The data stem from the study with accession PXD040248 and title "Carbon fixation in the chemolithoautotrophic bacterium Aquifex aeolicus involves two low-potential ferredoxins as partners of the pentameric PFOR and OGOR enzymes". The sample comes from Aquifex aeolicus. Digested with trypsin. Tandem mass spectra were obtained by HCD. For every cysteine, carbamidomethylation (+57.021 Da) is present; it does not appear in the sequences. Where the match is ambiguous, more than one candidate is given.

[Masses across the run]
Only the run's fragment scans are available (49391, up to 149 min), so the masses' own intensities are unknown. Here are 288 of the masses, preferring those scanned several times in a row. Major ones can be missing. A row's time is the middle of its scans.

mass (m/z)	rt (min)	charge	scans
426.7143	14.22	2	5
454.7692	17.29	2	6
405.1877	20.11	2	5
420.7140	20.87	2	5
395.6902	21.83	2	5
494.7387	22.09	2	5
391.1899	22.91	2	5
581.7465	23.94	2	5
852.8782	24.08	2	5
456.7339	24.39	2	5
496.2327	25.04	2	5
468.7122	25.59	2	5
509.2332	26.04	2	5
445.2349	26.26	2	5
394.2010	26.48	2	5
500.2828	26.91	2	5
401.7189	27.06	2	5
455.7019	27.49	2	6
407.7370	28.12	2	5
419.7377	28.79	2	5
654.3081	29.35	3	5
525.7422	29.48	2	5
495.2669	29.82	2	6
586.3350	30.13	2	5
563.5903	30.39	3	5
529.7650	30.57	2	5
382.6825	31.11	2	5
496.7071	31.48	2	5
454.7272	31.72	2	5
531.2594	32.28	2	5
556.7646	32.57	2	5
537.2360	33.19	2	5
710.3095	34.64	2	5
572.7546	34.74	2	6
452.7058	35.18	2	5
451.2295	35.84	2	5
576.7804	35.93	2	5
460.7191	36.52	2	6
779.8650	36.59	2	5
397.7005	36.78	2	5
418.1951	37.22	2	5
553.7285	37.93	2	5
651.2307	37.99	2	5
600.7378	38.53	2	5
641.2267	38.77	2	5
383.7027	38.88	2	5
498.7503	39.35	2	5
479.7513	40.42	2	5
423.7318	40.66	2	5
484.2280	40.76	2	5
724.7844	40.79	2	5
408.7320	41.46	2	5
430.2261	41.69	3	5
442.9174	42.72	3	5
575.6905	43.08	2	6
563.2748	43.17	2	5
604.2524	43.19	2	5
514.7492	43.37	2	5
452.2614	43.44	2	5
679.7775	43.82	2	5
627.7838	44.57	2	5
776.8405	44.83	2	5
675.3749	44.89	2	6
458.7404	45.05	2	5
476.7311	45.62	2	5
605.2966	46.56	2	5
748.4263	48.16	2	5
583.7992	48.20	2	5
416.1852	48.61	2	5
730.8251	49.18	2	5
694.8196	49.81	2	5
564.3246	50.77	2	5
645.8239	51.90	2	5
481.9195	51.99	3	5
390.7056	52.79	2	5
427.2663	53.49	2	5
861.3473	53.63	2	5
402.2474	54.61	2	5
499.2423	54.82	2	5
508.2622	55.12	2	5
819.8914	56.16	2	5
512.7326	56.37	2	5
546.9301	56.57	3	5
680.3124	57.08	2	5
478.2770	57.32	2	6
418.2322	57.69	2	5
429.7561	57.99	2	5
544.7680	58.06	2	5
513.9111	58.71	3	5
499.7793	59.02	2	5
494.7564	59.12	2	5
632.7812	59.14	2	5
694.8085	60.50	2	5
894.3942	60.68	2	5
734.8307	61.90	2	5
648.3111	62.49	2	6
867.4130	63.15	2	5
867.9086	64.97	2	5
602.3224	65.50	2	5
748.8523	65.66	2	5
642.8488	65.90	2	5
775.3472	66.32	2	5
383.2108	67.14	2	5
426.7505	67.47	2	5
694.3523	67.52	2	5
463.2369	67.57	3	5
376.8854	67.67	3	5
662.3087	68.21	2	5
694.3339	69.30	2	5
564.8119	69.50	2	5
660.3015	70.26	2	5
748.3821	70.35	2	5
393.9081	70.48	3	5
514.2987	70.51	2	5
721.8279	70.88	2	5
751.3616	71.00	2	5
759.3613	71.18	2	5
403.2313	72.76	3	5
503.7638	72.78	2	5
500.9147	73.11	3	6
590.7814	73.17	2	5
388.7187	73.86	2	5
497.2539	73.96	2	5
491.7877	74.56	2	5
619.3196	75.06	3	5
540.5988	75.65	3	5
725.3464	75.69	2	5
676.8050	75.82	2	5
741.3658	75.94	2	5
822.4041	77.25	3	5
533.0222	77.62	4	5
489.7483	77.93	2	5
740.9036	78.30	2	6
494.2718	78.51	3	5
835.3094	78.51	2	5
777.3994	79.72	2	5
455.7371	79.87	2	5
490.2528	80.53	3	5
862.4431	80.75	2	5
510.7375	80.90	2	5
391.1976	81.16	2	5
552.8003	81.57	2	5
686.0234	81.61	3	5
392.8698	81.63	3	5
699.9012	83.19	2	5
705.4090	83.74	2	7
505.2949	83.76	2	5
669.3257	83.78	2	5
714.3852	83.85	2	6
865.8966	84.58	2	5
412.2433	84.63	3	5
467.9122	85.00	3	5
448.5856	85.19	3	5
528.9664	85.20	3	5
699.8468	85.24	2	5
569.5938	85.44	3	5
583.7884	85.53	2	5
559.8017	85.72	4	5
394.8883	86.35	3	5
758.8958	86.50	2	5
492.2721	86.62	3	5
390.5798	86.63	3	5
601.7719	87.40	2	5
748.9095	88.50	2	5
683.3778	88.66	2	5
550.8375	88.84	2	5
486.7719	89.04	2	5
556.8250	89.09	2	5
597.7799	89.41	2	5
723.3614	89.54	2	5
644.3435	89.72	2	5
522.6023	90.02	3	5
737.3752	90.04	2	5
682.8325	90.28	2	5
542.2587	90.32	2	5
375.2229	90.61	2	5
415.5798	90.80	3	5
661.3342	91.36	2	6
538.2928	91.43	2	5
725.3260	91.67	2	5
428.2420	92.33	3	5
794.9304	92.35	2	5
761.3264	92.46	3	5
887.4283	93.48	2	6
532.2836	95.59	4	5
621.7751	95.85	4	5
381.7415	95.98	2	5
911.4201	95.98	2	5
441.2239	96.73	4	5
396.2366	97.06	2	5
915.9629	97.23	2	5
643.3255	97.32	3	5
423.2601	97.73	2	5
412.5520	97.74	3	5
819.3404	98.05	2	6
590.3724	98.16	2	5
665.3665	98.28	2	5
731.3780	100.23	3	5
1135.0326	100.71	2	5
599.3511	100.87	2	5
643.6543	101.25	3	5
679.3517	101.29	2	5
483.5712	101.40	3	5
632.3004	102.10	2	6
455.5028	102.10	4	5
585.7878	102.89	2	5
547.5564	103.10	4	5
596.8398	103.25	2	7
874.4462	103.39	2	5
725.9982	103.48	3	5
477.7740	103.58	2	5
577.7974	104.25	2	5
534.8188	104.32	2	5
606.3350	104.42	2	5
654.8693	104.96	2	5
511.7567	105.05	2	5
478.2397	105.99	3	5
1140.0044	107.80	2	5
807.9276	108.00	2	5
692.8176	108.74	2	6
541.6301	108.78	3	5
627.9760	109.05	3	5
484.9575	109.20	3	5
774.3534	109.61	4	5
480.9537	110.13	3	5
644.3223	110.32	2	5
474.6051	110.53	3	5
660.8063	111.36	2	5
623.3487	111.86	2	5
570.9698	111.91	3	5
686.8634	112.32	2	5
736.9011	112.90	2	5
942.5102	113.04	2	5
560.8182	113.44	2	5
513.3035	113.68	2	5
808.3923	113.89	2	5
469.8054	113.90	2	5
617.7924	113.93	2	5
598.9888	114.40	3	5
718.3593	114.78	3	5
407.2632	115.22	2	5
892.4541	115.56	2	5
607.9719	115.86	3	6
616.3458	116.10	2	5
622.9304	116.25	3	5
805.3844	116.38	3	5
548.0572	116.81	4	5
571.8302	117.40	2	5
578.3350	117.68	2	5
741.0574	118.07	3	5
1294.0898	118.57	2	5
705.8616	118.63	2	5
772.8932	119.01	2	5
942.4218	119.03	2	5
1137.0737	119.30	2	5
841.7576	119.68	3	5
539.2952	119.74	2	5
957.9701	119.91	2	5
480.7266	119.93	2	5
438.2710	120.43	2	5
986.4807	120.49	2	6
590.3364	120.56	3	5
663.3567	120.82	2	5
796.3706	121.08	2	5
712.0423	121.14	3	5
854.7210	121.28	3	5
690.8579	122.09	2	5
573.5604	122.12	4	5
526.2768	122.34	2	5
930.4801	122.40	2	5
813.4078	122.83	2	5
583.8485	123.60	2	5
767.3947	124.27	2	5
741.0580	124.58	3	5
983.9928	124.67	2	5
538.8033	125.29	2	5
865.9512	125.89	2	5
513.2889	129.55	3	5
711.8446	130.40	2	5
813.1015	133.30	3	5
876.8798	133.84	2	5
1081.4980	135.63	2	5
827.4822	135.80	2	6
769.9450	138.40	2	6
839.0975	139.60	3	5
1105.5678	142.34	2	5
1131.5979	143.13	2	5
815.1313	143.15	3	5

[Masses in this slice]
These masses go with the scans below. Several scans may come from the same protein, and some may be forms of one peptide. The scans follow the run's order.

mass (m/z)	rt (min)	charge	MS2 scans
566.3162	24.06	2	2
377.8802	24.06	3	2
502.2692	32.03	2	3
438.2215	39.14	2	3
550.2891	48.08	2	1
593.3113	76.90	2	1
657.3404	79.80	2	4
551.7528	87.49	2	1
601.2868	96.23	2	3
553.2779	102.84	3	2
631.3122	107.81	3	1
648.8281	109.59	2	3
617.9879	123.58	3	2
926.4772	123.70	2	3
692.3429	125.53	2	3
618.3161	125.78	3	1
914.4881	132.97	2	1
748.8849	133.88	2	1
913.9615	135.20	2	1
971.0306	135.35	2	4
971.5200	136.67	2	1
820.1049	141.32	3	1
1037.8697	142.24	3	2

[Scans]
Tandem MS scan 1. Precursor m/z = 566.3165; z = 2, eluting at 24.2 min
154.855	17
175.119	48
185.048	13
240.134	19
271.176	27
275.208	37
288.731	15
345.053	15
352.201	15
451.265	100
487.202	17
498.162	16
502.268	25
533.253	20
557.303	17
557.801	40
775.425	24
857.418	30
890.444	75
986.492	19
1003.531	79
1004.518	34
Top hit: KLDEELEKK
Conf.: 98%
Could also be: none close
From: ATP synthase subunit alpha (atpA, O66907)
Ions assigned: 1003.531 = y8 | 890.444 = y7 | 557.801 = p-NH3++ | 275.208 = y2 | 857.418 = b7 | 502.268 = y8++ | 775.425 = y6 | 986.492 = y8-NH3 | 487.202 = internal LDEE

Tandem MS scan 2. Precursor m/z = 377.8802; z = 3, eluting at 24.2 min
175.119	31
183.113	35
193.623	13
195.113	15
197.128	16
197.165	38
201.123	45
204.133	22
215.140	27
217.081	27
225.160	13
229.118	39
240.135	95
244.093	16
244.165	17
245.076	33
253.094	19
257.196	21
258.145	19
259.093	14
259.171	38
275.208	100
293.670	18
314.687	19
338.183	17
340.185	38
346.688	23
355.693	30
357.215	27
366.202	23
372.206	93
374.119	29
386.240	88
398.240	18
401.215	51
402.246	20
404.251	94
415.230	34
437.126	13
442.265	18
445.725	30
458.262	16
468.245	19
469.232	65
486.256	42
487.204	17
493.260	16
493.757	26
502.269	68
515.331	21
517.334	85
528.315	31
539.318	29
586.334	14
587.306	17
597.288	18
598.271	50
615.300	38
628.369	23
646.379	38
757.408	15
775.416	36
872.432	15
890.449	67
The same neutral mass as scan 1, in a different charge state and at about the same time. The peaks in common include scan 1's y2, y6, y7 and y8++.
Top hit: KLDEELEKK
Conf.: 99%
Could also be: none close
From: ATP synthase subunit alpha (atpA, O66907)
Ions assigned: 275.208 = y2 | 240.135 = internal EK-H2O | 404.251 = y3 | 372.206 = p-NH3+++ | 386.240 = y3-H2O | 517.334 = y4 | 502.269 = y8++ | 890.449 = y7 | 469.232 = b4-NH3 | 598.271 = b5-NH3 | 201.123 = internal LD-CO | 486.256 = b4 | 229.118 = internal LD | 615.300 = b5 | 259.171 = y4++ | 340.185 = b3-NH3 | 646.379 = y5 | 775.416 = y6 | 245.076 = internal DE | 445.725 = y7++ | 355.693 = b6-H2O++ | 374.119 = internal DEE | 217.081 = internal DE-CO | 357.215 = b3 | 493.757 = y8-NH3++ | 628.369 = y5-H2O | 257.196 = y2-H2O | 258.145 = internal EK | 468.245 = b4-H2O | 314.687 = y5-H2O++ | 597.288 = b5-H2O | 587.306 = a5 | 487.204 = internal LDEE | 458.262 = a4 | 493.260 = b8++ | 757.408 = y6-H2O | 872.432 = y7-H2O | 259.093 = internal EE | 225.160 = b2-NH3 | 193.623 = y3-H2O++

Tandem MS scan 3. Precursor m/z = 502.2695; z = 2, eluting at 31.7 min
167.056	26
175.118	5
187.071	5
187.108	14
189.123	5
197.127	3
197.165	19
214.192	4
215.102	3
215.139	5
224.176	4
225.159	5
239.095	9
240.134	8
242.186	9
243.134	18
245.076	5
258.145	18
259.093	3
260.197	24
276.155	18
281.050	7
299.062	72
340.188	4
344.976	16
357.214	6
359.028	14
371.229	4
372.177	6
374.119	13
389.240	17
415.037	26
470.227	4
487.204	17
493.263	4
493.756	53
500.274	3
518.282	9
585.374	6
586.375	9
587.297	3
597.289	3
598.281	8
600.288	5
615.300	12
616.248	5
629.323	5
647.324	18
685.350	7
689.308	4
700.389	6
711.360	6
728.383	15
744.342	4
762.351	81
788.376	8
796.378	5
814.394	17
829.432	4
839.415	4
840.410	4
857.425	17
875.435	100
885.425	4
Compared with scan 1, the neutral mass is about 128.09 Da lighter. Shared peaks include scan 1's b7. Shifted by that mass: that scan's y6 to 647.324 (y5 here), y7 to 762.351 (y6 here), y8 to 875.435 (y7 here).
Top hit: KLDEELEK
Conf.: 99%
Could also be: none close
From: ATP synthase subunit alpha (atpA, O66907)
Ions assigned: 875.435 = y7 | 762.351 = y6 | 493.756 = p-NH3++ | 243.134 = internal EL | 647.324 = y5 | 258.145 = y2-H2O | 276.155 = y2 | 389.240 = y3 | 487.204 = internal LDEE | 857.425 = b7 | 728.383 = b6 | 374.119 = internal DEE | 615.300 = b5 | 518.282 = y4 | 242.186 = b2 | 357.214 = b3 | 711.360 = b6-NH3 | 700.389 = a6 | 372.177 = internal EEL | 245.076 = internal DE | 225.159 = b2-NH3 | 215.139 = internal EL-CO | 493.263 = p-H2O++ | 371.229 = y3-H2O | 829.432 = a7 | 340.188 = b3-NH3 | 744.342 = y6-H2O | 224.176 = b2-H2O | 839.415 = b7-H2O | 214.192 = a2 | 500.274 = y4-H2O | 597.289 = b5-H2O | 259.093 = internal EE

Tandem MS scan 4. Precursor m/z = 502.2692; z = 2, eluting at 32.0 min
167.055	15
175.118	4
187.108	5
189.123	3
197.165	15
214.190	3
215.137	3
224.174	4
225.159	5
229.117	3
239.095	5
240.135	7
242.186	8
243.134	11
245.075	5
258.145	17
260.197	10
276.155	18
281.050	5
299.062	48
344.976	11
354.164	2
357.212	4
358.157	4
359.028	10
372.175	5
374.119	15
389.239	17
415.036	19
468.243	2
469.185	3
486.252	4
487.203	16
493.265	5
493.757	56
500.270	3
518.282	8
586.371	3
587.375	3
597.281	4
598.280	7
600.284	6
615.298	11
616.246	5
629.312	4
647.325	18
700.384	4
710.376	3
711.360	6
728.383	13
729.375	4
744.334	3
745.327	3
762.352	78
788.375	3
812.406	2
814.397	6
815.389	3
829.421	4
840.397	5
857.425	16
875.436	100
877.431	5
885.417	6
Same precursor as scan 3 and at about the same time. The peaks in common include that scan's b6, b7, y2, y3, y4, y5, y6 and y7.
Top hit: KLDEELEK
Conf.: 99%
Could also be: none close
From: ATP synthase subunit alpha (atpA, O66907)
Ions assigned: 875.436 = y7 | 762.352 = y6 | 493.757 = p-NH3++ | 276.155 = y2 | 647.325 = y5 | 258.145 = y2-H2O | 389.239 = y3 | 487.203 = internal LDEE | 857.425 = b7 | 374.119 = internal DEE | 728.383 = b6 | 243.134 = internal EL | 615.298 = b5 | 242.186 = b2 | 518.282 = y4 | 711.360 = b6-NH3 | 225.159 = b2-NH3 | 493.265 = p-H2O++ | 840.397 = b7-NH3 | 372.175 = internal EEL | 245.075 = internal DE | 700.384 = a6 | 357.212 = b3 | 224.174 = b2-H2O | 629.312 = y5-H2O | 486.252 = b4 | 215.137 = internal EL-CO | 744.334 = y6-H2O | 745.327 = y6-NH3 | 229.117 = internal LD | 214.190 = a2 | 710.376 = b6-H2O | 500.270 = y4-H2O | 354.164 = internal EEL-H2O | 468.243 = b4-H2O

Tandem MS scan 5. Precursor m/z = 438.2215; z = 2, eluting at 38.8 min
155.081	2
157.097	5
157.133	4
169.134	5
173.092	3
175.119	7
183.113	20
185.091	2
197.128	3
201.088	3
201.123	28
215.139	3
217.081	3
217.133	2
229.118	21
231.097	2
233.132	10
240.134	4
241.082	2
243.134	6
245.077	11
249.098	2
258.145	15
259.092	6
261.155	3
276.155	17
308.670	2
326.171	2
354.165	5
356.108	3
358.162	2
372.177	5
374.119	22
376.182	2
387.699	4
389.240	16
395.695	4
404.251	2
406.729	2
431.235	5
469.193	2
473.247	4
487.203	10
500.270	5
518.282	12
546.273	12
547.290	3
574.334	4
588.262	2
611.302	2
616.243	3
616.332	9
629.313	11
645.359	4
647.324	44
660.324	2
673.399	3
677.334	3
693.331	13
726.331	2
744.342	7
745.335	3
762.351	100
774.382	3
Relative to scan 4, the neutral mass is about 128.10 Da lighter. Shared peaks include that scan's y2, y3, y4, y5 and y6. Moved by the same mass: scan 4's b3 to 229.118 (b2 here), b4 to 358.162 (b3 here), b5 to 487.203 (b4 here).
Top hit: LDEELEK
Conf.: 98%
Could also be: none close
From: ATP synthase subunit alpha (atpA, O66907)
Ions assigned: 762.351 = y6 | 647.324 = y5 | 201.123 = a2 | 374.119 = internal DEE | 229.118 = b2 | 276.155 = y2 | 389.240 = y3 | 258.145 = y2-H2O | 518.282 = y4 | 245.077 = internal DE | 629.313 = y5-H2O | 487.203 = b4 | 744.342 = y6-H2O | 243.134 = internal EL | 259.092 = internal EE | 354.165 = internal EEL-H2O | 372.177 = internal EEL | 500.270 = y4-H2O | 215.139 = internal EL-CO | 356.108 = internal DEE-H2O | 217.081 = internal DE-CO | 358.162 = b3 | 469.193 = b4-H2O | 241.082 = internal EE-H2O | 231.097 = internal EE-CO

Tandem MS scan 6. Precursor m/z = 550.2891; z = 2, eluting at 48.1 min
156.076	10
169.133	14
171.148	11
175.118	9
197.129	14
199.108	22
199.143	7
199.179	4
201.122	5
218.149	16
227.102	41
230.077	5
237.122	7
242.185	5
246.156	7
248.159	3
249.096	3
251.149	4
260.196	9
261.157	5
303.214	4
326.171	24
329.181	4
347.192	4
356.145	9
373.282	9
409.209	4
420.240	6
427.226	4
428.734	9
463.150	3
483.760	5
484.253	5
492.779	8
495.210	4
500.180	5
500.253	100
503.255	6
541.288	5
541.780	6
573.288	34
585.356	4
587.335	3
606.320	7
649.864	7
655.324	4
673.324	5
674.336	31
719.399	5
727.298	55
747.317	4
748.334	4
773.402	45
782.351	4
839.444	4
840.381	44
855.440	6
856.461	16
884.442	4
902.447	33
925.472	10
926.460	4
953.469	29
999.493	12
Top hit: DNERPDILK
Conf.: 99%
Could also be: none close
From: ATP synthase subunit alpha (atpA, O66907)
Ions assigned: 727.298 = b6 | 840.381 = b7 | 953.469 = b8 | 326.171 = internal PDI | 925.472 = a8 | 260.196 = y2 | 373.282 = y3 | 492.779 = y8++ | 541.780 = p-NH3++ | 242.185 = y2-H2O | 541.288 = p-H2O++ | 230.077 = b2 | 585.356 = y5

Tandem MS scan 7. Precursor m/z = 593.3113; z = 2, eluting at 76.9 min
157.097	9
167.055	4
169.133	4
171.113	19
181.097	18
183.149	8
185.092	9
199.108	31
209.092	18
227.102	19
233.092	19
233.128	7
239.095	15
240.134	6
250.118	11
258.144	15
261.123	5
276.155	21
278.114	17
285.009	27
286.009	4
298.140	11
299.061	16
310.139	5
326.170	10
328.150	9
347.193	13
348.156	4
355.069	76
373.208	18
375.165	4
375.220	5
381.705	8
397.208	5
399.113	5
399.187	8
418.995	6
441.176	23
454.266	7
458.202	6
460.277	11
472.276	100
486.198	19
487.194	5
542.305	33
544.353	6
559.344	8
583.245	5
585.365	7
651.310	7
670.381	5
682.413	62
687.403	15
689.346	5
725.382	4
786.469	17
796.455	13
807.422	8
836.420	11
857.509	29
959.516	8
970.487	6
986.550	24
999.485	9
Top hit: EPYNPIPVEK
Conf.: 99%
Could also be: none close
From: ATP synthase subunit alpha (atpA, O66907)
Ions assigned: 472.276 = y4 | 682.413 = y6 | 199.108 = a2 | 276.155 = y2 | 227.102 = b2 | 486.198 = b4-H2O | 209.092 = b2-H2O | 258.144 = y2-H2O | 796.455 = y7 | 326.170 = internal PVE | 959.516 = y8 | 454.266 = y4-H2O | 585.365 = y5 | 583.245 = b5-H2O | 375.220 = y3 | 375.165 = internal PYN

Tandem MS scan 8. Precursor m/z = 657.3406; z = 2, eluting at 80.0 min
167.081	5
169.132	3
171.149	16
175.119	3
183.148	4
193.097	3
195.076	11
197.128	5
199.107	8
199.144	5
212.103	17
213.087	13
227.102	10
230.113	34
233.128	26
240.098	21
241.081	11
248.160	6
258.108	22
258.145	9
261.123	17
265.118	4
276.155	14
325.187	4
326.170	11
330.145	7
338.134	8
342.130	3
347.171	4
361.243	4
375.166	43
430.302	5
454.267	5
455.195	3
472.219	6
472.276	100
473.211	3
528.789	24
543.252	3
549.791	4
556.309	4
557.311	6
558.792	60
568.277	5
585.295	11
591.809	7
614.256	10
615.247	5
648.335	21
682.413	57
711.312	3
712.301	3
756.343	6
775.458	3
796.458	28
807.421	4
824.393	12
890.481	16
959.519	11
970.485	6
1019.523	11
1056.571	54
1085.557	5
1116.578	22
Compared with scan 7, this peptide measures about 128.06 Da heavier. The peaks in common include that scan's y2, y4, y6, y7 and y8.
Top hit: QEPYNPIPVEK
Conf.: 99%
Could also be: none close
From: ATP synthase subunit alpha (atpA, O66907)
Ions assigned: 472.276 = y4 | 682.413 = y6 | 1056.571 = y9 | 375.166 = internal PYN | 230.113 = a2 | 796.458 = y7 | 233.128 = internal PY-CO | 528.789 = y9++ | 258.108 = b2 | 240.098 = b2-H2O | 648.335 = p-H2O++ | 212.103 = internal NP | 261.123 = internal PY | 276.155 = y2 | 824.393 = b7-H2O | 959.519 = y8 | 326.170 = internal PVE | 241.081 = b2-NH3 | 614.256 = b5-H2O | 227.102 = internal EP | 258.145 = y2-H2O | 199.107 = internal EP-CO | 338.134 = b3-NH3 | 472.219 = internal PYNP | 615.247 = b5-NH3 | 197.128 = internal PV | 454.267 = y4-H2O | 325.187 = internal NPI | 711.312 = b6-H2O | 169.132 = internal PV-CO

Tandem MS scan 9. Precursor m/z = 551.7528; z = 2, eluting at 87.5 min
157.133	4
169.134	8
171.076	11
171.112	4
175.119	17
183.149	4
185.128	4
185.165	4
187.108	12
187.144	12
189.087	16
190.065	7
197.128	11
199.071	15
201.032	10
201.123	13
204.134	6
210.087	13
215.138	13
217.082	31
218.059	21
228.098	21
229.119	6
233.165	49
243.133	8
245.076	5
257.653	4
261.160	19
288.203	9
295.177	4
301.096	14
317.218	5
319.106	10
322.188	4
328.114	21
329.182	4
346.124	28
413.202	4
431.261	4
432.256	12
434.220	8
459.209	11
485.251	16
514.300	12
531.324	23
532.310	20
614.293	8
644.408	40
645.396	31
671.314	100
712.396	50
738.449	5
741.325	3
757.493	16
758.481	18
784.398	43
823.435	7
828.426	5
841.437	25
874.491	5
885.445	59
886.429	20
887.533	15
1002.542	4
Top hit: GCTIGEYFR
Conf.: 99%
Could also be: none close
From: ATP synthase subunit alpha (atpA, O66907)
Ions assigned: 671.314 = y5 | 885.445 = y7 | 784.398 = y6 | 218.059 = b2 | 175.119 = y1 | 485.251 = y3 | 301.096 = b3-H2O | 319.106 = b3 | 614.293 = y4 | 434.220 = y7-H2O++ | 190.065 = a2 | 322.188 = y2

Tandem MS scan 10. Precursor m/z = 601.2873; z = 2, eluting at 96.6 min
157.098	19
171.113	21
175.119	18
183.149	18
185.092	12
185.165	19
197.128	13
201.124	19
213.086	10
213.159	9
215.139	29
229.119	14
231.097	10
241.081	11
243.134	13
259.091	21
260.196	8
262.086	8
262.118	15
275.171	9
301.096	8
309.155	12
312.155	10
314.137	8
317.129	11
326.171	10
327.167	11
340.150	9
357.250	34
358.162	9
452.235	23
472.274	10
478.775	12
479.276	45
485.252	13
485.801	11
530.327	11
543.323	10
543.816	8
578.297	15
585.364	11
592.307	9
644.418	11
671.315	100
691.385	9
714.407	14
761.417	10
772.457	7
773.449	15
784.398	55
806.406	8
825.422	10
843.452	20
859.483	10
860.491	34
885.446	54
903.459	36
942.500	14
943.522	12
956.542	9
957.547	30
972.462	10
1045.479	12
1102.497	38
Compared with scan 9, this peptide measures about 99.07 Da heavier. The peaks in common include that scan's y1, y3, y5, y6 and y7. Shifted by that mass: that scan's b2 to 317.129 (b3 here).
Top hit: VGCTIGEYFR
Conf.: 99%
Could also be: none close
From: ATP synthase subunit alpha (atpA, O66907)
Ions assigned: 671.315 = y5 | 784.398 = y6 | 885.446 = y7 | 1102.497 = y9 | 157.098 = b2 | 175.119 = y1 | 485.252 = y3 | 1045.479 = y8 | 317.129 = b3

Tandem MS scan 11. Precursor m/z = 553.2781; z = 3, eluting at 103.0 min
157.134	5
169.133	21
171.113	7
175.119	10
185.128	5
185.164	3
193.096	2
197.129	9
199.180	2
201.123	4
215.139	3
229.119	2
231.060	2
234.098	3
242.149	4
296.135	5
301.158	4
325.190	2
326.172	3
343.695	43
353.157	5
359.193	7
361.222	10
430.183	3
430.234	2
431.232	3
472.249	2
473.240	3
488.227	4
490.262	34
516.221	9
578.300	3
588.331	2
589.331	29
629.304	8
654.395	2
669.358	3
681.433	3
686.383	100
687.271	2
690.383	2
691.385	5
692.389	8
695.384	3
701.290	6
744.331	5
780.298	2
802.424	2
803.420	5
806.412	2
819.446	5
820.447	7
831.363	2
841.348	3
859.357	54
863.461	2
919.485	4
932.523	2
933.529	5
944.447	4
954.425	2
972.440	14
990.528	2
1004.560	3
Top hit: GTHGYLDDIPVESVR
Conf.: 99%
Could also be: none close
From: ATP synthase subunit alpha (atpA, O66907)
Ions assigned: 686.383 = y6 | 859.357 = b8 | 343.695 = y6++ | 490.262 = y4 | 589.331 = y5 | 169.133 = internal PV-CO | 972.440 = b9 | 175.119 = y1 | 361.222 = y3 | 197.129 = internal PV | 516.221 = b5 | 629.304 = b6 | 296.135 = b3 | 353.157 = b4 | 744.331 = b7 | 488.227 = a5 | 944.447 = a9 | 201.123 = internal LD-CO | 669.358 = y6-NH3 | 430.183 = b8++ | 841.348 = b8-H2O | 473.240 = y4-NH3 | 326.172 = internal DIP | 954.425 = b9-H2O | 831.363 = a8 | 231.060 = internal DD | 472.249 = y4-H2O | 229.119 = internal LD

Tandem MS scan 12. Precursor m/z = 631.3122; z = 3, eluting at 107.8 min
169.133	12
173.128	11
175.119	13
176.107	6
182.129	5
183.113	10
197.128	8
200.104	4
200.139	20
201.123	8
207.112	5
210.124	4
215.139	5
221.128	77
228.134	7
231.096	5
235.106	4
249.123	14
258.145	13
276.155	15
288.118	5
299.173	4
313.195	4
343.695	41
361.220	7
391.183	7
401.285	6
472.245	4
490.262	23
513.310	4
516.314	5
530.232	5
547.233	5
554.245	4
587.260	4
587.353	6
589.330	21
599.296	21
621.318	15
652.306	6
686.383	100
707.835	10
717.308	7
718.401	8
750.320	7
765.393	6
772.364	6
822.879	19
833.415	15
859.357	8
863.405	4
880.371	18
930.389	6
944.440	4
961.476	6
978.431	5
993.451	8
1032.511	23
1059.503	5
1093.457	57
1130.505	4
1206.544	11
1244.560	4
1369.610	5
Compared with scan 11, the neutral mass is about 234.10 Da heavier. Shared peaks include scan 11's y1, y3, y4, y5, y6 and y6++. Shifted by that mass: that scan's b3 to 530.232 (b5 here), b4 to 587.260 (b6 here), b5 to 750.320 (b7 here), b6 to 863.405 (b8 here), b7 to 978.431 (b9 here).
Top hit: YAGTHGYLDDIPVESVR
Conf.: 99%
Could also be: none close
From: ATP synthase subunit alpha (atpA, O66907)
Ions assigned: 686.383 = y6 | 1093.457 = b10 | 343.695 = y6++ | 490.262 = y4 | 589.330 = y5 | 175.119 = y1 | 169.133 = internal PV-CO | 1206.544 = b11 | 197.128 = internal PV | 361.220 = y3 | 750.320 = b7 | 652.306 = b12++ | 530.232 = b5 | 547.233 = b10++ | 207.112 = a2 | 978.431 = b9 | 235.106 = b2 | 863.405 = b8 | 587.260 = b6

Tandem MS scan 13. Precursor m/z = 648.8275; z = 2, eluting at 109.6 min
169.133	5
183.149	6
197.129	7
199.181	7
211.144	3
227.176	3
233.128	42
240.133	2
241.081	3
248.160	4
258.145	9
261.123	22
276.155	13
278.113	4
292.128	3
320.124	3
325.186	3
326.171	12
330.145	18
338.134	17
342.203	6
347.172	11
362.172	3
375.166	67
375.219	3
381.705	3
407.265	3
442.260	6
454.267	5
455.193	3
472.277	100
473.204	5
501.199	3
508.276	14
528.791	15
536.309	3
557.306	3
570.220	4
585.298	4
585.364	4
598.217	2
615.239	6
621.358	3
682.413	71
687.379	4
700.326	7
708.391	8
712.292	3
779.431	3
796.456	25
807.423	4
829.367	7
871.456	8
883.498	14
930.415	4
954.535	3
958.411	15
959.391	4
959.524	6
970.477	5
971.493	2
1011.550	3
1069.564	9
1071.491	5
Compared with scan 8, the neutral mass is about 17.03 Da lighter. Shared peaks include that scan's y2, y4, y6, y7, y8 and y9++. Shifted by that mass: that scan's b2 to 241.081.
Top hit: [Gln->pyro-Glu]-QEPYNPIPVEK
Conf.: 99%
Could also be: none close
From: ATP synthase subunit alpha (atpA, O66907)
Ions assigned: 472.277 = y4 | 682.413 = y6 | 375.166 = internal PYN | 233.128 = internal PY-CO | 796.456 = y7 | 261.123 = internal PY | 338.134 = b3 | 528.791 = y9++ | 276.155 = y2 | 326.171 = internal PVE | 258.145 = y2-H2O | 197.129 = internal PV | 183.149 = internal PI-CO | 615.239 = b5 | 959.524 = y8 | 454.267 = y4-H2O | 169.133 = internal PV-CO | 473.204 = a4 | 585.364 = y5 | 278.113 = internal YN | 325.186 = internal NPI | 779.431 = y7-NH3 | 407.265 = internal PIPV | 320.124 = b3-H2O | 536.309 = internal PIPVE | 501.199 = b4 | 375.219 = y3 | 241.081 = b2 | 712.292 = b6 | 211.144 = internal PI | 598.217 = b5-NH3

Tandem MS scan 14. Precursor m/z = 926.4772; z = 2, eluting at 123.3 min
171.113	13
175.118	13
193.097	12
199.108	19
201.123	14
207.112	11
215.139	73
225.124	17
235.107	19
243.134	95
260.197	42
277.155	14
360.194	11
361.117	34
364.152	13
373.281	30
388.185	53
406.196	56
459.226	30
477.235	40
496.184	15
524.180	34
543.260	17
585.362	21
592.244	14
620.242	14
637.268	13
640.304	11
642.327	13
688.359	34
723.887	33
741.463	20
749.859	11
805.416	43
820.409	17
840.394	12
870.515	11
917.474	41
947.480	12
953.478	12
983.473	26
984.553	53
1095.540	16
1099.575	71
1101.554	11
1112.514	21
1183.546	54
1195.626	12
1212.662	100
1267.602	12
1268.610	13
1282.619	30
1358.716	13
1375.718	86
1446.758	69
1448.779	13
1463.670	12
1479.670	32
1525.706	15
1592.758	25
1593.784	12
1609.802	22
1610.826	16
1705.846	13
Compared with scan 6, the neutral mass is about 752.38 Da heavier. The peaks in common include that scan's y2, y3 and y5. Shifted by that mass: scan 6's b6 to 1479.670 (b12 here), b7 to 1592.758 (b13 here), b8 to 1705.846 (b14 here).
Top hit: ELYAYLDNERPDILK
Conf.: 99%
Could also be: none close
From: ATP synthase subunit alpha (atpA, O66907)
Ions assigned: 1212.662 = y10 | 243.134 = b2 | 1375.718 = y11 | 215.139 = a2 | 1099.575 = y9 | 1446.758 = y12 | 406.196 = b3 | 388.185 = b3-H2O | 984.553 = y8 | 805.416 = y13++ | 260.197 = y2 | 917.474 = p-H2O++ | 477.235 = b4 | 688.359 = y11++ | 723.887 = y12++ | 1479.670 = b12 | 459.226 = b4-H2O | 373.281 = y3 | 1592.758 = b13 | 1609.802 = y13 | 585.362 = y5 | 741.463 = y6 | 235.107 = internal YA | 225.124 = b2-H2O | 277.155 = internal LY | 1268.610 = b10 iso1 | 1358.716 = y11-NH3 | 1705.846 = b14 | 1195.626 = y10-NH3 | 1267.602 = b10 | 207.112 = internal YA-CO | 640.304 = b5 | 870.515 = y7

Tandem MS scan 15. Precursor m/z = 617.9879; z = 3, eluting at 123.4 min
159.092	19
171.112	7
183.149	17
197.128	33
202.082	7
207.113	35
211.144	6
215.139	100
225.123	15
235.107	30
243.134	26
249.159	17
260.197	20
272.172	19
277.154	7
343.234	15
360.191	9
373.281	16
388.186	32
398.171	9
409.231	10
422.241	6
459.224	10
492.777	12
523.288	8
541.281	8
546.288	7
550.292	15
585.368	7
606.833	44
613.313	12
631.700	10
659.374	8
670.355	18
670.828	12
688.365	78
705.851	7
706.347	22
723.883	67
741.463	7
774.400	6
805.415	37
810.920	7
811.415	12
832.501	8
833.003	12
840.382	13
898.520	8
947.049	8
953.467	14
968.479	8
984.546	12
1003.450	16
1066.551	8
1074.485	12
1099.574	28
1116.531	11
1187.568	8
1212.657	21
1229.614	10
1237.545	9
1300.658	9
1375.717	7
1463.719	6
The same neutral mass as scan 14, at another charge and at about the same time. Shared peaks include that scan's y6, y8, y9, y10, y11, y11++, y12++ and y13++.
Top hit: ELYAYLDNERPDILK
Conf.: 99%
Could also be: none close
From: ATP synthase subunit alpha (atpA, O66907)
Ions assigned: 215.139 = a2 | 688.365 = y11++ | 723.883 = y12++ | 606.833 = y10++ | 805.415 = y13++ | 207.113 = internal YA-CO | 388.186 = b3-H2O | 235.107 = internal YA | 1099.574 = y9 | 243.134 = b2 | 1212.657 = y10 | 260.197 = y2 | 249.159 = internal LY-CO | 373.281 = y3 | 225.123 = b2-H2O | 550.292 = y9++ | 492.777 = y8++ | 984.546 = y8 | 459.224 = b4-H2O | 398.171 = internal YAY | 541.281 = y9-H2O++ | 1375.717 = y11 | 741.463 = y6 | 277.154 = internal LY

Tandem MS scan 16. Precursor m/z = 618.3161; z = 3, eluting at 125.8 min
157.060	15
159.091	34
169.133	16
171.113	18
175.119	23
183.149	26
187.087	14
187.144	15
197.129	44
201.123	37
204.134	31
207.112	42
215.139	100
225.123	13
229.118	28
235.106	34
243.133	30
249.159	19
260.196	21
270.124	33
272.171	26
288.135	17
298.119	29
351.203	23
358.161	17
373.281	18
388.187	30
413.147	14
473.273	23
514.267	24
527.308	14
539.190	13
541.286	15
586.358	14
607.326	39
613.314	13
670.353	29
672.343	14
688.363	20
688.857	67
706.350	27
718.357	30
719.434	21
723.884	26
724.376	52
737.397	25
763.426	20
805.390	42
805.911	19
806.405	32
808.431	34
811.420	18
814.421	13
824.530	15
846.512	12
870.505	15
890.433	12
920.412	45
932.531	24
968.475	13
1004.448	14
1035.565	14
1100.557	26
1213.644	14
Against scan 15, this peptide measures about 0.98 Da heavier. The peaks in common include scan 15's b2, y2 and y3. Moved by the same mass, divided by the ion's charge: that scan's y9 to 1100.557, y10 to 1213.644, y10++ to 607.326, y11++ to 688.857, y12++ to 724.376.
Top hit: ELYAYLDN[Deamidated]ERPDILK
Conf.: 95%
Could also be: none close
From: ATP synthase subunit alpha (atpA, O66907)
Ions assigned: 215.139 = a2 | 688.857 = y11++ | 724.376 = y12++ | 607.326 = y10++ | 806.405 = y13++ iso1 | 243.133 = b2 | 388.187 = b3-H2O | 1100.557 = y9 | 260.196 = y2 | 805.911 = y13++ | 373.281 = y3 | 870.505 = y7 | 187.144 = y3++ | 1213.644 = y10 | 225.123 = b2-H2O

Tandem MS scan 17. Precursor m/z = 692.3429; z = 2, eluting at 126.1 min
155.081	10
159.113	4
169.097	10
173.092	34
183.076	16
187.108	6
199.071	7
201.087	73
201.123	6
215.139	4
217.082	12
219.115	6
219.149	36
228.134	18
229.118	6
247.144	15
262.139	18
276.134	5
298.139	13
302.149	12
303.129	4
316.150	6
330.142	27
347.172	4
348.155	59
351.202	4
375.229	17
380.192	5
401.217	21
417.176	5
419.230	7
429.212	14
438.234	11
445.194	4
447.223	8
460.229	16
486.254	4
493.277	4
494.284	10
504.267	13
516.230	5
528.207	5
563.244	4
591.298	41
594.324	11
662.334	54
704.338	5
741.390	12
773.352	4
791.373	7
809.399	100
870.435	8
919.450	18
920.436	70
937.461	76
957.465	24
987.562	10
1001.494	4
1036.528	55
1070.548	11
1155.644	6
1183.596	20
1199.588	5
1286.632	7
Top hit: EAFVQFASELDK
Conf.: 99%
Could also be: none close
From: ATP synthase subunit alpha (atpA, O66907)
Ions assigned: 809.399 = y7 | 937.461 = y8 | 201.087 = b2 | 920.436 = y8-NH3 | 348.155 = b3 | 1036.528 = y9 | 662.334 = y6 | 591.298 = y5 | 219.149 = internal FV-CO | 173.092 = a2 | 330.142 = b3-H2O | 1183.596 = y10 | 262.139 = y2 | 919.450 = y8-H2O | 228.134 = internal VQ | 460.229 = y8-H2O++ | 183.076 = b2-H2O | 247.144 = internal FV | 429.212 = b4-H2O | 504.267 = y4 | 217.082 = internal SE | 447.223 = b4 | 199.071 = internal SE-H2O | 419.230 = a4 | 201.123 = internal LD-CO | 229.118 = internal LD | 276.134 = internal QF | 704.338 = b6-H2O | 486.254 = y4-H2O | 347.172 = internal QFA | 445.194 = internal SELD

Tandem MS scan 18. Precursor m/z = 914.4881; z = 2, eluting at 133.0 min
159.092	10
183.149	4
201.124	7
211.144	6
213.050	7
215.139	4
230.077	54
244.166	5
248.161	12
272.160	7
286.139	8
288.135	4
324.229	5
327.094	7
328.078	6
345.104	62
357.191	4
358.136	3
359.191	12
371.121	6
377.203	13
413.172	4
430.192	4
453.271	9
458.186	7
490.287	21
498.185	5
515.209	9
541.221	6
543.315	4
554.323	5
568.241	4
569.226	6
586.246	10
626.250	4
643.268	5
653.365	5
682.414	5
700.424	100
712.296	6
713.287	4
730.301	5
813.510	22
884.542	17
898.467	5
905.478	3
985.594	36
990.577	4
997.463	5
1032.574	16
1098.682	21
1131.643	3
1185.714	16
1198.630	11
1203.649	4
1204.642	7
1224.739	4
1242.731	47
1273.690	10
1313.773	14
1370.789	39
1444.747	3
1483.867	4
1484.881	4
Top hit: NDDLGAGSLTALPIIETK
Conf.: 99%
Could also be: none close
From: ATP synthase subunit alpha (atpA, O66907)
Ions assigned: 700.424 = y6 | 345.104 = b3 | 230.077 = b2 | 1242.731 = y12 | 1370.789 = y14 | 985.594 = y9 | 813.510 = y7 | 490.287 = y4 | 1098.682 = y10 | 884.542 = y8 | 1185.714 = y11 | 1313.773 = y13 | 377.203 = y3 | 248.161 = y2 | 359.191 = y3-H2O | 586.246 = b6 | 515.209 = b5 | 453.271 = internal PIIE | 286.139 = internal DLG | 201.124 = internal SL | 458.186 = b4 | 327.094 = b3-H2O | 213.050 = b2-NH3 | 328.078 = b3-NH3 | 712.296 = b8-H2O | 569.226 = b6-NH3 | 211.144 = internal LP | 643.268 = b7 | 730.301 = b8 | 997.463 = b11-H2O | 498.185 = b5-NH3 | 324.229 = internal LPI | 682.414 = y6-H2O | 215.139 = internal LT | 430.192 = a4 | 1484.881 = y15 iso1 | 1483.867 = y15 | 183.149 = internal LP-CO | 568.241 = b6-H2O | 905.478 = p-H2O++

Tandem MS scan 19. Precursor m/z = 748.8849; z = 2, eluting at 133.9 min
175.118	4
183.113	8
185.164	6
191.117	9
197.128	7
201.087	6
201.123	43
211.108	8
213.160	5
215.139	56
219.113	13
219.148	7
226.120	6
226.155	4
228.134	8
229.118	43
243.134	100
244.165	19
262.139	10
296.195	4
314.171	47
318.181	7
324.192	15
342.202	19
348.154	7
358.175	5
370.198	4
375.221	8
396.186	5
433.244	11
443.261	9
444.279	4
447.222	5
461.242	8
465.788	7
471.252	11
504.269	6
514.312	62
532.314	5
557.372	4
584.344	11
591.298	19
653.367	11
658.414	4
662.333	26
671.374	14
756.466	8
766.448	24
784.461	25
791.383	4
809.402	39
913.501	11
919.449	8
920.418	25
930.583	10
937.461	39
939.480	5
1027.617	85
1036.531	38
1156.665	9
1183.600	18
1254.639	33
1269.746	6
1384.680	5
Against scan 17, this peptide measures about 113.08 Da heavier. The peaks in common include scan 17's y2, y4, y5, y6, y7, y8, y9 and y10. Moved by the same mass: that scan's b2 to 314.171 (b3 here), b3 to 461.242 (b4 here).
Top hit: LEAFVQFASELDK
Conf.: 99%
Could also be: none close
From: ATP synthase subunit alpha (atpA, O66907)
Ions assigned: 243.134 = b2 | 215.139 = a2 | 314.171 = b3 | 201.123 = internal LD-CO | 229.118 = internal LD | 809.402 = y7 | 937.461 = y8 | 1036.531 = y9 | 1254.639 = y11 | 662.333 = y6 | 591.298 = y5 | 1183.600 = y10 | 219.113 = internal AF | 433.244 = a4 | 262.139 = y2 | 191.117 = internal AF-CO | 461.242 = b4 | 375.221 = y3 | 228.134 = internal VQ | 919.449 = y8-H2O | 348.154 = internal EAF | 318.181 = internal AFV | 504.269 = y4 | 201.087 = internal EA | 447.222 = internal EAFV | 791.383 = y7-H2O

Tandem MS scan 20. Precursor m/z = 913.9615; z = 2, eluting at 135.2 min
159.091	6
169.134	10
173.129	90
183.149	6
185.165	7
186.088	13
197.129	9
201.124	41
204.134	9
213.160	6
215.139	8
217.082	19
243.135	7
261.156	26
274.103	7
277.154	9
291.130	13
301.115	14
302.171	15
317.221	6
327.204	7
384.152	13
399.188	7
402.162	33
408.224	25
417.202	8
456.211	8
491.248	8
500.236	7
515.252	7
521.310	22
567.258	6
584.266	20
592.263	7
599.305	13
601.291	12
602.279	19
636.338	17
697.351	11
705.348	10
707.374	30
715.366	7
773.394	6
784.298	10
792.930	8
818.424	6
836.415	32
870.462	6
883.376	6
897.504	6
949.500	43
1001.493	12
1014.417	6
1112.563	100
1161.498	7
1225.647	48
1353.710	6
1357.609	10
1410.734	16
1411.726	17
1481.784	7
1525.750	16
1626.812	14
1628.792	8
Top hit: SITDGQIYLEADLFNK
Conf.: 99%
Could also be: none close
From: ATP synthase subunit alpha (atpA, O66907)
Ions assigned: 1112.563 = y9 | 173.129 = a2 | 1225.647 = y10 | 949.500 = y8 | 201.124 = b2 | 402.162 = internal TDGQ | 836.415 = y7 | 707.374 = y6 | 261.156 = y2 | 408.224 = y3 | 521.310 = y4 | 584.266 = b6-H2O | 602.279 = b6 | 217.082 = internal TD | 636.338 = y5 | 1411.726 = y12 iso1 | 1410.734 = y12 | 1525.750 = y13 | 302.171 = b3 | 301.115 = internal DGQ | 1626.812 = y14 | 186.088 = internal GQ | 697.351 = b7-H2O | 277.154 = internal IY | 197.129 = internal IT-H2O | 215.139 = internal IT | 456.211 = b5-H2O | 417.202 = b4 | 715.366 = b7 | 399.188 = b4-H2O | 243.135 = internal LE | 274.103 = internal TDG | 1353.710 = y11

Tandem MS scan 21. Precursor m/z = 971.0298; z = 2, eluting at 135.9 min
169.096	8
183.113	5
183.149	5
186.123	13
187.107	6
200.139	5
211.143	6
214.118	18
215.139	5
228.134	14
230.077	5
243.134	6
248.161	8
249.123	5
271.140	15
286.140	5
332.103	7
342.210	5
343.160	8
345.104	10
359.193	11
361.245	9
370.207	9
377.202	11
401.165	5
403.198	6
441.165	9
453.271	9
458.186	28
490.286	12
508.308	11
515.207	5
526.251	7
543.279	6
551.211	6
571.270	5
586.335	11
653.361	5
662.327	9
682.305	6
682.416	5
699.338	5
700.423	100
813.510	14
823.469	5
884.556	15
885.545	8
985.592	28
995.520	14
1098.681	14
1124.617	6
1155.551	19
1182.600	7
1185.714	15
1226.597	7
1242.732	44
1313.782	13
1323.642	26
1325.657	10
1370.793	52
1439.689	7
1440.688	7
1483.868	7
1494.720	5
Compared with scan 18, the neutral mass is about 113.08 Da heavier. Recurring here: scan 18's y8, y9, y10, y11, y12, y13, y14 and y15. Shifted by that mass: that scan's b2 to 343.160 (b3 here), b3 to 458.186 (b4 here), b4 to 571.270 (b5 here), b6 to 699.338 (b7 here).
Top hit: LNDDLGAGSLTALPIIETK
Conf.: 99%
Could also be: none close
From: ATP synthase subunit alpha (atpA, O66907)
Ions assigned: 700.423 = y6 | 1370.793 = y14 | 1242.732 = y12 | 985.592 = y9 | 458.186 = b4 | 884.556 = y8 | 1185.714 = y11 | 228.134 = b2 | 813.510 = y7 | 1098.681 = y10 | 1313.782 = y13 | 490.286 = y4 | 377.202 = y3 | 586.335 = y5-NH3 | 359.193 = y3-H2O | 345.104 = internal NDD | 441.165 = b4-NH3 | 453.271 = internal PIIE | 343.160 = b3 | 248.161 = y2 | 1483.868 = y15 | 243.134 = internal IE | 682.305 = b7-NH3 | 543.279 = a5 | 211.143 = internal LP | 215.139 = internal LT | 286.140 = internal DLG | 682.416 = y6-H2O | 230.077 = internal ND | 183.149 = internal LP-CO | 571.270 = b5 | 401.165 = internal DDLG | 699.338 = b7 | 200.139 = a2

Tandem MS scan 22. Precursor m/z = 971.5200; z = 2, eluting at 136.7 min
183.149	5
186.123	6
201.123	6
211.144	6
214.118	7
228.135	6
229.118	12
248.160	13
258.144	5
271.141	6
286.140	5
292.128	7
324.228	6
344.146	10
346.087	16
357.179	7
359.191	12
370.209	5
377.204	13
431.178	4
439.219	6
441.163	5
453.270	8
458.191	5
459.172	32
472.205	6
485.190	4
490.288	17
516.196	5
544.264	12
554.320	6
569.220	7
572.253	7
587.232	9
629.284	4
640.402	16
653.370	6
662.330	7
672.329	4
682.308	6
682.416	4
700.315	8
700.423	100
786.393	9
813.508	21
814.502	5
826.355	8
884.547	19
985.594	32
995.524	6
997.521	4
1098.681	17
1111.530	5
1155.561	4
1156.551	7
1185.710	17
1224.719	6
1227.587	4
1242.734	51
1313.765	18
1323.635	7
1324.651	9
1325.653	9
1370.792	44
Against scan 21, this peptide measures about 0.98 Da heavier. Recurring here: that scan's y7, y8, y9, y10, y11, y12, y13 and y14. Shifted by that mass: that scan's b2 to 229.118, b3 to 344.146, b4 to 459.172, b5 to 572.253, b7 to 700.315.
Top hit: LN[Deamidated]DDLGAGSLTALPIIETK
Conf.: 95%
Could also be: none close
From: ATP synthase subunit alpha (atpA, O66907)
Ions assigned: 700.423 = y6 | 1242.734 = y12 | 1370.792 = y14 | 459.172 = b4 | 985.594 = y9 | 813.508 = y7 | 884.547 = y8 | 1313.765 = y13 | 1098.681 = y10 | 1185.710 = y11 | 490.288 = y4 | 346.087 = internal N[Deamidated]DD | 248.160 = y2 | 377.204 = y3 | 229.118 = b2 | 544.264 = a5 | 359.191 = y3-H2O | 344.146 = b3 | 453.270 = internal PIIE | 700.315 = b7 | 826.355 = b9-H2O | 357.179 = internal DLGA | 572.253 = b5 | 201.123 = a2 | 554.320 = internal PIIET | 682.308 = b7-H2O | 211.144 = internal LP | 1224.719 = y12-H2O | 324.228 = internal LPI | 441.163 = b4-H2O | 258.144 = internal GSL | 1111.530 = b12-H2O | 183.149 = internal LP-CO | 286.140 = internal DLG | 682.416 = y6-H2O | 431.178 = a4 | 629.284 = b6

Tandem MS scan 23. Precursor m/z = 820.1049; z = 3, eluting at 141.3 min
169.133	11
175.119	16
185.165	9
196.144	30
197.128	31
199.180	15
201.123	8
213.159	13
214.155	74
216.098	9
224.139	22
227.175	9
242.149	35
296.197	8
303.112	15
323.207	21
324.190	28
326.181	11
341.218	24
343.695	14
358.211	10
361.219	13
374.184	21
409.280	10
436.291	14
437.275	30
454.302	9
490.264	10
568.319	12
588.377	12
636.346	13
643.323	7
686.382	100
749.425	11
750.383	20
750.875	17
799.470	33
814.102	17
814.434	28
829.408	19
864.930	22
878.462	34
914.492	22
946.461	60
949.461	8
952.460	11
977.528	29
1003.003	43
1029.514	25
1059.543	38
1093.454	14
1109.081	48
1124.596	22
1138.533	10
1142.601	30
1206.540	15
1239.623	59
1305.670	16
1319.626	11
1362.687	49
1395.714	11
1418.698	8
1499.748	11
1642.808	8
Compared with scan 12, this peptide measures about 566.38 Da heavier. Shared peaks include that scan's y1, y3, y4, y6 and y6++.
Top hit: QIVLIYAGTHGYLDDIPVESVR
Conf.: 99%
Could also be: none close
From: ATP synthase subunit alpha (atpA, O66907)
Ions assigned: 686.382 = y6 | 214.155 = a2 | 946.461 = y17++ | 1362.687 = y12 | 1109.081 = y20++ | 1003.003 = y18++ | 1059.543 = y19++ | 242.149 = b2 | 799.470 = y7 | 197.128 = internal PV | 437.275 = b4-NH3 | 1142.601 = y10 | 324.190 = b3-NH3 | 814.434 = p-NH3+++ | 1029.514 = y9 | 341.218 = b3 | 1124.596 = y10-H2O | 224.139 = b2-H2O | 864.930 = y16++ | 914.492 = y8 | 323.207 = b3-H2O | 750.383 = y13++ | 829.408 = y15++ | 814.102 = p-H2O+++ | 175.119 = y1 | 1305.670 = y11 | 199.180 = internal LI-CO | 436.291 = b4-H2O | 343.695 = y6++ | 361.219 = y3 | 213.159 = internal IV | 568.319 = b11-H2O++ | 1499.748 = y13 | 169.133 = internal PV-CO | 490.264 = y4 | 454.302 = b4 | 185.165 = internal IV-CO | 227.175 = internal LI | 1642.808 = b15-NH3

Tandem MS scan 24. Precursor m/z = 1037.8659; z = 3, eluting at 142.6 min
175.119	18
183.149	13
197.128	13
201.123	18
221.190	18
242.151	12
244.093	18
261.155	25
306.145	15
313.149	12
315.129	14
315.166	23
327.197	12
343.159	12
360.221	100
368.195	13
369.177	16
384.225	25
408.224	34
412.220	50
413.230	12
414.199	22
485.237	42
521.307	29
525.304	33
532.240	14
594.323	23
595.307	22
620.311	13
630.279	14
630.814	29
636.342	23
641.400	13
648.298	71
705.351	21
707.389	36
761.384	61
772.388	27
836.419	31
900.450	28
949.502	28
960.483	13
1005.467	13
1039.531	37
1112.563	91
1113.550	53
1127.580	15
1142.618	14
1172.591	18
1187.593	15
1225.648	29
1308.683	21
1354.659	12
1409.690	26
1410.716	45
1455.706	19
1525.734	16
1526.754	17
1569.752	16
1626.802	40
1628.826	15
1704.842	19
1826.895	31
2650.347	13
Against scan 20, this peptide measures about 1284.67 Da heavier. Recurring here: that scan's y5, y7, y8, y9, y10, y12, y13 and y14.
Top hit: AGDVAAYIPTNVISITDGQIYLEADLFNK
Conf.: 99%
Could also be: none close
From: ATP synthase subunit alpha (atpA, O66907)
Ions assigned: 1112.563 = y9 | 648.298 = b7 | 761.384 = b8 | 412.220 = internal PTNV | 1410.716 = y12 | 485.237 = b6 | 1626.802 = y14 | 408.224 = y3 | 525.304 = internal PTNVI | 836.419 = y7 | 1826.895 = y16 | 521.307 = y4 | 1225.648 = y10 | 949.502 = y8 | 261.155 = y2 | 636.342 = y5 | 315.166 = a4 | 414.199 = b5 | 201.123 = internal IS | 1172.591 = b12 | 244.093 = b3 | 1525.734 = y13 | 1127.580 = y20++ | 306.145 = internal AAY | 630.279 = b7-H2O | 343.159 = b4 | 242.151 = internal QI | 313.149 = internal PTN

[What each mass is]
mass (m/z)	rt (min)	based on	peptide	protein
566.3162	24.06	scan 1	KLDEELEKK	atpA
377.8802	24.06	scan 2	KLDEELEKK	atpA
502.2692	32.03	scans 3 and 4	KLDEELEK	atpA
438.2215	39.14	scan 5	LDEELEK	atpA
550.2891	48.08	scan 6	DNERPDILK	atpA
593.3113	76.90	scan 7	EPYNPIPVEK	atpA
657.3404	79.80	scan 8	QEPYNPIPVEK	atpA
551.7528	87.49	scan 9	GCTIGEYFR	atpA
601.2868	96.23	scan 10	VGCTIGEYFR	atpA
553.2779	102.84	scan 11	GTHGYLDDIPVESVR	atpA
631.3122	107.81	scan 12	YAGTHGYLDDIPVESVR	atpA
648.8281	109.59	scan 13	[Gln->pyro-Glu]-QEPYNPIPVEK	atpA
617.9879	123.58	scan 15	ELYAYLDNERPDILK	atpA
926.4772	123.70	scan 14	ELYAYLDNERPDILK	atpA
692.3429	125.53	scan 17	EAFVQFASELDK	atpA
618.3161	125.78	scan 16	ELYAYLDN[Deamidated]ERPDILK	atpA
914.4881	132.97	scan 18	NDDLGAGSLTALPIIETK	atpA
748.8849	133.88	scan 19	LEAFVQFASELDK	atpA
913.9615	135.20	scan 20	SITDGQIYLEADLFNK	atpA
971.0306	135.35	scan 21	LNDDLGAGSLTALPIIETK	atpA
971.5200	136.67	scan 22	LN[Deamidated]DDLGAGSLTALPIIETK	atpA
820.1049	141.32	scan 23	QIVLIYAGTHGYLDDIPVESVR	atpA
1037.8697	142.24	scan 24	AGDVAAYIPTNVISITDGQIYLEADLFNK	atpA

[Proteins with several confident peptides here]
- Scans 1, 2, 3, 4, 5, 6, 7, 8, 9, 10, 11, 12, 13, 14, 15, 16, 17, 18, 19, 20, 21, 22, 23 and 24: 18 peptides of ATP synthase subunit alpha (atpA, O66907). These scans cover residues 242-251, 305-352, 393-405, 423-455, 460-474 and 481-489 of its 503 residues.